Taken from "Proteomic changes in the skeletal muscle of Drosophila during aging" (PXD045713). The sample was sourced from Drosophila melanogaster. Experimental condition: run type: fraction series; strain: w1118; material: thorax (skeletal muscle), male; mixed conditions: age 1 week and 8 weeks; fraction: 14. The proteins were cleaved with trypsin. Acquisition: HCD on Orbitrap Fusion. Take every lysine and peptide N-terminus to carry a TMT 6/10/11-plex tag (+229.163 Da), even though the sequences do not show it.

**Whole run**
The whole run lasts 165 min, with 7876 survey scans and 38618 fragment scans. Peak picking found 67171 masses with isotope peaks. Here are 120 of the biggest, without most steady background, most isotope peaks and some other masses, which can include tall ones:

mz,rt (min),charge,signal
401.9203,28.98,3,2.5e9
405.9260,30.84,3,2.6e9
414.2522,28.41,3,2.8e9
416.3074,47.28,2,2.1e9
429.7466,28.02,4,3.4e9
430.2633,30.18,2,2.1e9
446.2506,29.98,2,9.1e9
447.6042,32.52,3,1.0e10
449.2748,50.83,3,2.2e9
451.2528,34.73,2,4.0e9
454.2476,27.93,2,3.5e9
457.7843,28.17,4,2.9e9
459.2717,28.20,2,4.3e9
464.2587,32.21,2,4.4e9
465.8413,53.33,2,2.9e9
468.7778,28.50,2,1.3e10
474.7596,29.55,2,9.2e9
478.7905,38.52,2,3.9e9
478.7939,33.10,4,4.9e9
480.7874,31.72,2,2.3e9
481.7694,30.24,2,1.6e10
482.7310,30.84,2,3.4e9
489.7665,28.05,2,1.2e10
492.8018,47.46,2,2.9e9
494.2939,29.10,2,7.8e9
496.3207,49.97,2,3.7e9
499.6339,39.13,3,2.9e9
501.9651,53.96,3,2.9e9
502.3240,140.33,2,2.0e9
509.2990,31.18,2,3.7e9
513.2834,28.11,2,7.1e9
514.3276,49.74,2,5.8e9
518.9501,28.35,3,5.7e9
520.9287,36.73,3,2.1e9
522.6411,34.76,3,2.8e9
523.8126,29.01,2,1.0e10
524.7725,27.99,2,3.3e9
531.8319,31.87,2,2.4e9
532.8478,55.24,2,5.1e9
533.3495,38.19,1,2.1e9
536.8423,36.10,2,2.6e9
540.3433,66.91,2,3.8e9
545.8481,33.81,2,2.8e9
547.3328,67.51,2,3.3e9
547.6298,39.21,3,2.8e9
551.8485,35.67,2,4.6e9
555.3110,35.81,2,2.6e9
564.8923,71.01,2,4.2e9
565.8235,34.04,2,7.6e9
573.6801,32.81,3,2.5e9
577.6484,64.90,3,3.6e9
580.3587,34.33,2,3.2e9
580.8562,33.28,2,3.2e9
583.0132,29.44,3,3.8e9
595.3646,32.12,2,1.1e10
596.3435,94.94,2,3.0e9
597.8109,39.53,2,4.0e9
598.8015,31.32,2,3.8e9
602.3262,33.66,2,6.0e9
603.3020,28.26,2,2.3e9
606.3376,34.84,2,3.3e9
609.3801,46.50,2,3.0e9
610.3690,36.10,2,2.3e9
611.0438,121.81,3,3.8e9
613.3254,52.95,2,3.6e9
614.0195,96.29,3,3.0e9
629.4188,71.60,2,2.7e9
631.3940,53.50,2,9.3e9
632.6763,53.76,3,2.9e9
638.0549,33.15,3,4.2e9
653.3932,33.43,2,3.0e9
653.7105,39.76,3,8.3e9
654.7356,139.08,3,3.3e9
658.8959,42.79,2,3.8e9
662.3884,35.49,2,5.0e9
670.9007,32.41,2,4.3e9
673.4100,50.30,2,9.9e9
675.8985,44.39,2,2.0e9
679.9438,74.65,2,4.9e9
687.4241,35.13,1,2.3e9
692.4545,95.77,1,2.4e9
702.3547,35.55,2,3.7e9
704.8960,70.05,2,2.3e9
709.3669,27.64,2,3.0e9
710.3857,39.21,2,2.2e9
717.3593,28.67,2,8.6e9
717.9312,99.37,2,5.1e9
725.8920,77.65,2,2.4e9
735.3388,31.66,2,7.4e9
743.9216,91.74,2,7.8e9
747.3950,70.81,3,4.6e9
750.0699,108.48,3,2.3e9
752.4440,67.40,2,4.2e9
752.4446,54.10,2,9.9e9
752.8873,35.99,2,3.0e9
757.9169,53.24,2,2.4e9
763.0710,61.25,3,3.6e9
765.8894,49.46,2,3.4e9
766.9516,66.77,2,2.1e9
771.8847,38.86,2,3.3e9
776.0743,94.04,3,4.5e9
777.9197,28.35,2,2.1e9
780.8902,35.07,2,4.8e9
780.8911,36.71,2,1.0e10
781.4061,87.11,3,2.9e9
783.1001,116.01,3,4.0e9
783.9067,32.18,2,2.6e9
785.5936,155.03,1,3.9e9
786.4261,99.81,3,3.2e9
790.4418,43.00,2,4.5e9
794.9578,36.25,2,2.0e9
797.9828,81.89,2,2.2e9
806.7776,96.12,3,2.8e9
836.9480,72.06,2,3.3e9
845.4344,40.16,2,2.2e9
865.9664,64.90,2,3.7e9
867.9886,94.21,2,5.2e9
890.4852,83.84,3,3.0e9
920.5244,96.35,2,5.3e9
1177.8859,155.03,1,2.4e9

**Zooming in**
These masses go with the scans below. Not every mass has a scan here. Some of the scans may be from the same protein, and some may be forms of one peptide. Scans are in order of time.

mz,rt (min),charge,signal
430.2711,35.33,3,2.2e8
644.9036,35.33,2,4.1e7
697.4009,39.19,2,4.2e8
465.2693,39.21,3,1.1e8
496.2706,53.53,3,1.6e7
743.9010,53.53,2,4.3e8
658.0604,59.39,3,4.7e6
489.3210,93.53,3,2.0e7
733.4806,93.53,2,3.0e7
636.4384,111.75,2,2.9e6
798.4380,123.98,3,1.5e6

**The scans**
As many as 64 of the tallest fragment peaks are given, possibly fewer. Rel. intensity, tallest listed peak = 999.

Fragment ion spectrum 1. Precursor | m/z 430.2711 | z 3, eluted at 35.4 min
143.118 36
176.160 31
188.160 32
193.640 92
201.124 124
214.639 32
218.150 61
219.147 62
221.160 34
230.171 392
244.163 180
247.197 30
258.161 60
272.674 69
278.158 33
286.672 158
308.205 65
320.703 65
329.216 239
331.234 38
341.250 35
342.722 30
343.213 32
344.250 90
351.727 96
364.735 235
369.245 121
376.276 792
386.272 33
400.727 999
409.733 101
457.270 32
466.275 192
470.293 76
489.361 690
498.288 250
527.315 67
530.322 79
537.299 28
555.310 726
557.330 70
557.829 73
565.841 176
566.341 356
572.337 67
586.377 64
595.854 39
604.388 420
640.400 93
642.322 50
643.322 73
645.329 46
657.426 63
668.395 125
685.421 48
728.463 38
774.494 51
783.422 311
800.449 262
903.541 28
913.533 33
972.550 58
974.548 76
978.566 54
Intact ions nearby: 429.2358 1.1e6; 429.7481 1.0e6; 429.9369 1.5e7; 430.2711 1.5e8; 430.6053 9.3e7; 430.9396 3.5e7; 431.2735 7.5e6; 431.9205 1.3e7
Possible identities:
1. REGIDLK (prob. 0.99)
Protein: DnaJ protein homolog 1 (DnaJ-1, Q24133)
What each peak is: 376.276 [y1 +K] | 489.361 [y2 +L] | 604.388 [y3 +D] | 774.494 [y5 +GI] | 903.541 [y6 +E] | 386.272 [b1 +R] | 193.640 [b1++] | 258.161 [b2++ +E] | 572.337 [b3 +G] | 286.672 [b3++] | 685.421 [b4 +I] | 343.213 [b4++] | 800.449 [b5 +D] | 400.727 [b5++] | 913.533 [b6 +L] | 457.270 [b6++] | 586.377 [y3-H2O] | 498.288 [b2-NH3] | 555.310 [b3-NH3] | 278.158 [b3-NH3++] | 668.395 [b4-NH3] | 783.422 [b5-NH3] | 657.426 [a4] | 230.171 [tag ion]

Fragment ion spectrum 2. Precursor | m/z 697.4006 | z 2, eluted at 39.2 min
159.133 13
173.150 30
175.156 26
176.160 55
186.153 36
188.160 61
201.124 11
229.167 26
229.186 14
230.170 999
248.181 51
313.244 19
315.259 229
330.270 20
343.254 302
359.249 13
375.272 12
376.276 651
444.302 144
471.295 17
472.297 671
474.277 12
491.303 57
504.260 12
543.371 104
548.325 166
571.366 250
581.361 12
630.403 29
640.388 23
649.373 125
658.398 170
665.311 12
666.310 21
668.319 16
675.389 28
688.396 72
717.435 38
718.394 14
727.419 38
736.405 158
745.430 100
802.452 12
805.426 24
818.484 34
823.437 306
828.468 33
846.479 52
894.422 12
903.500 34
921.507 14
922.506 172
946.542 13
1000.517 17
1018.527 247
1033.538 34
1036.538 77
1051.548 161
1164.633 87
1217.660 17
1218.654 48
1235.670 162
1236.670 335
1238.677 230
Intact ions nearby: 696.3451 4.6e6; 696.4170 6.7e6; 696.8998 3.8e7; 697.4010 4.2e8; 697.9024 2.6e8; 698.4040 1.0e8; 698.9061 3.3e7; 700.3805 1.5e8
Possible identities:
1. LEVSSTGDK (prob. 0.99)
Protein: LD35843p (Dmel\CG8187, Q7K1W5)
What each peak is: 376.276 [y1 +K] | 491.303 [y2 +D] | 548.325 [y3 +G] | 649.373 [y4 +T] | 736.405 [y5 +S] | 823.437 [y6 +S] | 922.506 [y7 +V] | 1051.548 [y8 +E] | 343.254 [b1 +L] | 472.297 [b2 +E] | 571.366 [b3 +V] | 658.398 [b4 +S] | 745.430 [b5 +S] | 846.479 [b6 +T] | 903.500 [b7 +G] | 1018.527 [b8 +D] | 359.249 [y1-NH3] | 474.277 [y2-NH3] | 718.394 [y5-H2O] | 805.426 [y6-H2O] | 1033.538 [y8-H2O] | 640.388 [b4-H2O] | 727.419 [b5-H2O] | 828.468 [b6-H2O] | 1000.517 [b8-H2O] | 315.259 [a1] | 444.302 [a2] | 543.371 [a3] | 630.403 [a4] | 717.435 [a5] | 818.484 [a6] | 688.396 [precursor-H2O++] | 230.170 [tag ion]

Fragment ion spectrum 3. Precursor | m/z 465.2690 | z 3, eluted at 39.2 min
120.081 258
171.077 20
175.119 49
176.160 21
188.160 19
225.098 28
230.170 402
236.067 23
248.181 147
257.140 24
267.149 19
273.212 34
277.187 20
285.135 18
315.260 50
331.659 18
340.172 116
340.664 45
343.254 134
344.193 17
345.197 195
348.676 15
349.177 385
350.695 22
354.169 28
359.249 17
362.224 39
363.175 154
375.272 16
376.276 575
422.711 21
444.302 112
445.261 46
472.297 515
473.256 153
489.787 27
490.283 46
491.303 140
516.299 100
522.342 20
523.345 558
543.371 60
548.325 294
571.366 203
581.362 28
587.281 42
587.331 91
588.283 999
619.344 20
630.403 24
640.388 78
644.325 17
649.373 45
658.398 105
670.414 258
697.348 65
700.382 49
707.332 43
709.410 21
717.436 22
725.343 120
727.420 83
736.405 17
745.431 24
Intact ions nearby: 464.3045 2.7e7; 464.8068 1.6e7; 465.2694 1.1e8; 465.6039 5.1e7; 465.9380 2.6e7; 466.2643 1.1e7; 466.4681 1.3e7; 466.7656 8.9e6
The same neutral mass as scan 2, in a different charge state and at about the same time. Recurring here: scan 2's b3, b4, b5, y1, y2, y3, y4 and y5.
Possible identities:
1. LEVSSTGDK (prob. 0.99)
Protein: LD35843p (Dmel\CG8187, Q7K1W5)
What each peak is: 376.276 [y1 +K] | 491.303 [y2 +D] | 548.325 [y3 +G] | 649.373 [y4 +T] | 736.405 [y5 +S] | 343.254 [b1 +L] | 472.297 [b2 +E] | 571.366 [b3 +V] | 658.398 [b4 +S] | 745.431 [b5 +S] | 359.249 [y1-NH3] | 640.388 [b4-H2O] | 727.420 [b5-H2O] | 315.260 [a1] | 444.302 [a2] | 543.371 [a3] | 630.403 [a4] | 717.436 [a5] | 230.170 [tag ion]

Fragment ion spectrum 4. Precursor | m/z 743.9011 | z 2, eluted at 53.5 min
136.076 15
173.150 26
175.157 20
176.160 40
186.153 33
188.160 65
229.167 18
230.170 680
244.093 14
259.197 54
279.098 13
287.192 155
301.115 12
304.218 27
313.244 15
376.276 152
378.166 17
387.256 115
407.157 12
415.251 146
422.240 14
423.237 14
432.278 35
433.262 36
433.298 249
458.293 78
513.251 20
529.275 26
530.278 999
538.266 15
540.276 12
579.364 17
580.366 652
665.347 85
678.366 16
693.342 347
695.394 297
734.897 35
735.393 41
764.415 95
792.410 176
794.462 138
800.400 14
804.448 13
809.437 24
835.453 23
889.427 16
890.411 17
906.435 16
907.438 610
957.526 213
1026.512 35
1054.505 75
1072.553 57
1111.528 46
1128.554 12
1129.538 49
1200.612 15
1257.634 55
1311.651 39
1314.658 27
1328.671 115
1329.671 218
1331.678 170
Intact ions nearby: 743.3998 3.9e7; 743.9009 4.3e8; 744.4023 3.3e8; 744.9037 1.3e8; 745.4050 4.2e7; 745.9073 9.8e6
Possible identities:
1. GQDYVDFGK (prob. 0.99)
Protein: GEO11412p1 (Dmel\CG15201, Q9VZ24)
What each peak is: 376.276 [y1 +K] | 433.298 [y2 +G] | 580.366 [y3 +F] | 695.394 [y4 +D] | 794.462 [y5 +V] | 957.526 [y6 +Y] | 1072.553 [y7 +D] | 1200.612 [y8 +Q] | 287.192 [b1 +G] | 415.251 [b2 +Q] | 530.278 [b3 +D] | 693.342 [b4 +Y] | 792.410 [b5 +V] | 907.438 [b6 +D] | 1054.505 [b7 +F] | 1111.528 [b8 +G] | 678.366 [y4-NH3] | 513.251 [b3-NH3] | 889.427 [b6-H2O] | 890.411 [b6-NH3] | 259.197 [a1] | 387.256 [a2] | 665.347 [a4] | 764.415 [a5] | 1026.512 [a7] | 734.897 [precursor-H2O++] | 735.393 [precursor-NH3++] | 244.093 [int(QD)] | 279.098 [int(DY)] | 378.166 [int(DYV)] | 407.157 [int(QDY)] | 136.076 [imm(Y)] | 230.170 [tag ion]

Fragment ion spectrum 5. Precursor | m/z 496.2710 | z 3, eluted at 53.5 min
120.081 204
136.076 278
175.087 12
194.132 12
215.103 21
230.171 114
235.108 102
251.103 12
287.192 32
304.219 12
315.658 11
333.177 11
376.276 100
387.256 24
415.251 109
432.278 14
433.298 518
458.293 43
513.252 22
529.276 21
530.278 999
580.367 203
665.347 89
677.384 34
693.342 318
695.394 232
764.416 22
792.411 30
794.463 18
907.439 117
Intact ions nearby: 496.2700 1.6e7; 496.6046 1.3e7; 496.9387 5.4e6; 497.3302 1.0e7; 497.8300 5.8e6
The same neutral mass as scan 4, at another charge and at about the same time. The peaks in common include scan 4's b4, b5, b6, y1, y2, y3, y4 and y5.
Possible identities:
1. GQDYVDFGK (prob. 0.99)
Protein: GEO11412p1 (Dmel\CG15201, Q9VZ24)
What each peak is: 376.276 [y1 +K] | 433.298 [y2 +G] | 580.367 [y3 +F] | 695.394 [y4 +D] | 794.463 [y5 +V] | 287.192 [b1 +G] | 415.251 [b2 +Q] | 530.278 [b3 +D] | 693.342 [b4 +Y] | 792.411 [b5 +V] | 907.439 [b6 +D] | 677.384 [y4-H2O] | 513.252 [b3-NH3] | 387.256 [a2] | 665.347 [a4] | 764.416 [a5] | 215.103 [int(VD)] | 120.081 [imm(F)] | 136.076 [imm(Y)] | 230.171 [tag ion]

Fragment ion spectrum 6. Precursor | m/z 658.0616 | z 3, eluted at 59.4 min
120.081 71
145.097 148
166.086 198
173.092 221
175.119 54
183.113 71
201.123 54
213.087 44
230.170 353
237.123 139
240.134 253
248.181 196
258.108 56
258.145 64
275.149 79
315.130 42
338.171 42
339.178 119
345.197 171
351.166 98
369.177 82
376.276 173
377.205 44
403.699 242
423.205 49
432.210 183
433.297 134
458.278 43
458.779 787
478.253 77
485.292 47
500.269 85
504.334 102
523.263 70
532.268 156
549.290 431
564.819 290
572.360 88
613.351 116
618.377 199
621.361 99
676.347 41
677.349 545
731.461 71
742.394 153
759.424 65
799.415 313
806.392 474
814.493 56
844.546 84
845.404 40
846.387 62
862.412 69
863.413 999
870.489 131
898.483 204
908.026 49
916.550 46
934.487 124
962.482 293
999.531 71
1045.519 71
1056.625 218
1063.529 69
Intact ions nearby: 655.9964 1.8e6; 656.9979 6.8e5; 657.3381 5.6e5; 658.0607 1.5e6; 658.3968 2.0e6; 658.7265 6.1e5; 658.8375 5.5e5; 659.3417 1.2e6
Possible identities:
1. DKVDPDLINAGK (prob. 0.99)
Protein: Succinyl-CoA:3-ketoacid-coenzyme A transferase, mitochondrial (Scot, Q9W058)
What each peak is: 376.276 [y1 +K] | 433.297 [y2 +G] | 504.334 [y3 +A] | 618.377 [y4 +N] | 731.461 [y5 +I] | 844.546 [y6 +L] | 1056.625 [y8 +PD] | 814.493 [y11++ +KVD] | 345.197 [b1 +D] | 916.550 [b4 +KVD] | 458.779 [b4++] | 564.819 [b6++ +PD] | 621.361 [b7++ +L] | 572.360 [int(KVD)] | 230.170 [tag ion]

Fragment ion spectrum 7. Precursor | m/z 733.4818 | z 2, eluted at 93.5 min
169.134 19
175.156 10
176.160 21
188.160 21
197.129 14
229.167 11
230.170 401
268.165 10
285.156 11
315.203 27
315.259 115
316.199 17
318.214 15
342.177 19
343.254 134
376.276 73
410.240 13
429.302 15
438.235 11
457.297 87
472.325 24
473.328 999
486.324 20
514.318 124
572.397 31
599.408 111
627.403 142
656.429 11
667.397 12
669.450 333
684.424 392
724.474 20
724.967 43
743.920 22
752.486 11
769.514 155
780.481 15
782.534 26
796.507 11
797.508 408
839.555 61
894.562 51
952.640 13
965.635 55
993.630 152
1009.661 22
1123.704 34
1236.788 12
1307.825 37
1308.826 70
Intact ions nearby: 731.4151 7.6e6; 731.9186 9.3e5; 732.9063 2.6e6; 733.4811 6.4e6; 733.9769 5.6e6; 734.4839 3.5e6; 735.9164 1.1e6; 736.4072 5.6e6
Possible identities:
1. INGLGLPVPK (prob. 0.99)
Protein: DnaJ protein homolog 1 (DnaJ-1, Q24133)
What each peak is: 376.276 [y1 +K] | 473.328 [y2 +P] | 572.397 [y3 +V] | 669.450 [y4 +P] | 782.534 [y5 +L] | 839.555 [y6 +G] | 952.640 [y7 +L] | 1009.661 [y8 +G] | 1123.704 [y9 +N] | 343.254 [b1 +I] | 457.297 [b2 +N] | 514.318 [b3 +G] | 627.403 [b4 +L] | 684.424 [b5 +G] | 797.508 [b6 +L] | 894.562 [b7 +P] | 993.630 [b8 +V] | 667.397 [b5-NH3] | 780.481 [b6-NH3] | 315.259 [a1] | 429.302 [a2] | 486.324 [a3] | 599.408 [a4] | 656.429 [a5] | 769.514 [a6] | 965.635 [a8] | 724.474 [precursor-H2O++] | 724.967 [precursor-NH3++] | 169.134 [int(PV-CO)] | 197.129 [int(PV)] | 268.165 [int(GLP)] | 285.156 [int(NGL)] | 342.177 [int(NGLG)] | 230.170 [tag ion]

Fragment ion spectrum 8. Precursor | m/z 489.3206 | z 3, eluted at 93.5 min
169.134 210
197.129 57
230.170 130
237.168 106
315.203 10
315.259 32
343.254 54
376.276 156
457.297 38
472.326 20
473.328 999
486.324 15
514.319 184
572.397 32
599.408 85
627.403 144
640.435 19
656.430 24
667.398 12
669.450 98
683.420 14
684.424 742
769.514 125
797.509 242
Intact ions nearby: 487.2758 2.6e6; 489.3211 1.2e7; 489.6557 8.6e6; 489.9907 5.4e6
Same neutral mass as scan 7, in a different charge state and at about the same time. Shared peaks include scan 7's b3, b4, b5, b6, y1, y2, y3 and y4.
Possible identities:
1. INGLGLPVPK (prob. 0.99)
Protein: DnaJ protein homolog 1 (DnaJ-1, Q24133)
What each peak is: 376.276 [y1 +K] | 473.328 [y2 +P] | 237.168 [y2++] | 572.397 [y3 +V] | 669.450 [y4 +P] | 343.254 [b1 +I] | 457.297 [b2 +N] | 514.319 [b3 +G] | 627.403 [b4 +L] | 684.424 [b5 +G] | 797.509 [b6 +L] | 667.398 [b5-NH3] | 315.259 [a1] | 486.324 [a3] | 599.408 [a4] | 656.430 [a5] | 769.514 [a6] | 169.134 [int(PV-CO)] | 197.129 [int(PV)] | 230.170 [tag ion]

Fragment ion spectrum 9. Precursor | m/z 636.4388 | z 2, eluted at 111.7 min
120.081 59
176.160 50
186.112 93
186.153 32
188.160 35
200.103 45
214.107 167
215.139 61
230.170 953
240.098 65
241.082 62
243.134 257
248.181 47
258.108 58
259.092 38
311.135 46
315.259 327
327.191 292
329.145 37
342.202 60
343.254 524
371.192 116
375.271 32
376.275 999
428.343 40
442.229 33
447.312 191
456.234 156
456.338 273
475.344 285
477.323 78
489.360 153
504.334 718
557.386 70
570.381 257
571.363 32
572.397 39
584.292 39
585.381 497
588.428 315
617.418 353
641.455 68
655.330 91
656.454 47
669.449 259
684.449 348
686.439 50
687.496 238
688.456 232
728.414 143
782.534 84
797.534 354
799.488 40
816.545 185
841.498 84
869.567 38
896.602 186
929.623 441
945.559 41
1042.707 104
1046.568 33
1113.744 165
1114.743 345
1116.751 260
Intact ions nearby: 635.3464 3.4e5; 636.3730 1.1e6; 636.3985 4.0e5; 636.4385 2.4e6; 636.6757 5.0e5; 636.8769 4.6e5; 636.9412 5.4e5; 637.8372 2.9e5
Possible identities:
1. ILEVLVK (prob. 0.99)
Protein: Tuberous sclerosis gene product-1 homolog (Tsc1, Q9U9A9)
What each peak is: 376.275 [y1 +K] | 475.344 [y2 +V] | 588.428 [y3 +L] | 687.496 [y4 +V] | 816.545 [y5 +E] | 929.623 [y6 +L] | 343.254 [b1 +I] | 456.338 [b2 +L] | 585.381 [b3 +E] | 684.449 [b4 +V] | 797.534 [b5 +L] | 896.602 [b6 +V] | 315.259 [a1] | 428.343 [a2] | 557.386 [a3] | 656.454 [a4] | 215.139 [int(LE-CO)] | 243.134 [int(LE)] | 342.202 [int(LEV)] | 230.170 [tag ion]

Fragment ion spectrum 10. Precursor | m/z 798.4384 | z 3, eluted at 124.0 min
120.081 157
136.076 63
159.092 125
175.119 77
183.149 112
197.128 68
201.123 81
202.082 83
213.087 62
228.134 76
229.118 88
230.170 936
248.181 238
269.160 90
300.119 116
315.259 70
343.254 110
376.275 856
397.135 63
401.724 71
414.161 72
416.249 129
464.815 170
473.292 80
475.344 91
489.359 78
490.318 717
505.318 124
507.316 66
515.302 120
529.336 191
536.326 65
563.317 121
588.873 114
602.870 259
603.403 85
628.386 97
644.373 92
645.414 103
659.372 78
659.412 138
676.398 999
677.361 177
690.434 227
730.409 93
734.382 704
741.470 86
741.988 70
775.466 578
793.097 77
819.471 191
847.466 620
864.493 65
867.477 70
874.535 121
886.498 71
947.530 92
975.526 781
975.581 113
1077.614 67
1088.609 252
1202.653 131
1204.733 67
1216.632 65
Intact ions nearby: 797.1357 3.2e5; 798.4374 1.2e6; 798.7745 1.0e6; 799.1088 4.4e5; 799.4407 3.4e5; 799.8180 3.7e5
Possible identities:
1. WFNGLQLNSETVVWNK (prob. 0.99)
Protein: Metabotropic glutamate receptor (mGluR, P91685)
What each peak is: 376.275 [y1 +K] | 490.318 [y2 +N] | 676.398 [y3 +W] | 775.466 [y4 +V] | 874.535 [y5 +V] | 975.581 [y6 +T] | 416.249 [b1 +W] | 563.317 [b2 +F] | 677.361 [b3 +N] | 734.382 [b4 +G] | 847.466 [b5 +L] | 975.526 [b6 +Q] | 1088.609 [b7 +L] | 1202.653 [b8 +N] | 473.292 [y2-NH3] | 659.372 [y3-NH3] | 819.471 [a5] | 947.530 [a6] | 201.123 [int(TV)] | 202.082 [int(NS)] | 228.134 [int(LN)] | 120.081 [imm(F)] | 159.092 [imm(W)] | 230.170 [tag ion]

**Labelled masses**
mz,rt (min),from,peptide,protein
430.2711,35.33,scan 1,REGIDLK,DnaJ-1
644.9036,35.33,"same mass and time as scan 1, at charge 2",REGIDLK,DnaJ-1
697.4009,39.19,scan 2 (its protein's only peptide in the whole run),LEVSSTGDK,LD35843p (Q7K1W5) (rests on one peptide)
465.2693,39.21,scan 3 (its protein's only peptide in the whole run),LEVSSTGDK,LD35843p (Q7K1W5) (rests on one peptide)
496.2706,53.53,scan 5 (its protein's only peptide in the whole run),GQDYVDFGK,GEO11412p1 (Q9VZ24) (rests on one peptide)
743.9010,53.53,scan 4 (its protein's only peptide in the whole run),GQDYVDFGK,GEO11412p1 (Q9VZ24) (rests on one peptide)
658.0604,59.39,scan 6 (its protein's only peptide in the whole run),DKVDPDLINAGK,Scot (rests on one peptide)
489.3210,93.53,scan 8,INGLGLPVPK,DnaJ-1
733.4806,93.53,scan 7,INGLGLPVPK,DnaJ-1
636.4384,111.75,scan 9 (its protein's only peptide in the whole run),ILEVLVK,Tsc1 (rests on one peptide)
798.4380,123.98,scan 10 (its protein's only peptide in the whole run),WFNGLQLNSETVVWNK,mGluR (rests on one peptide)

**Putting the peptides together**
- Scans 1, 7 and 8: 2 peptides of DnaJ protein homolog 1 (DnaJ-1, Q24133). These scans cover residues 242-248 and 291-300 of its 334 residues.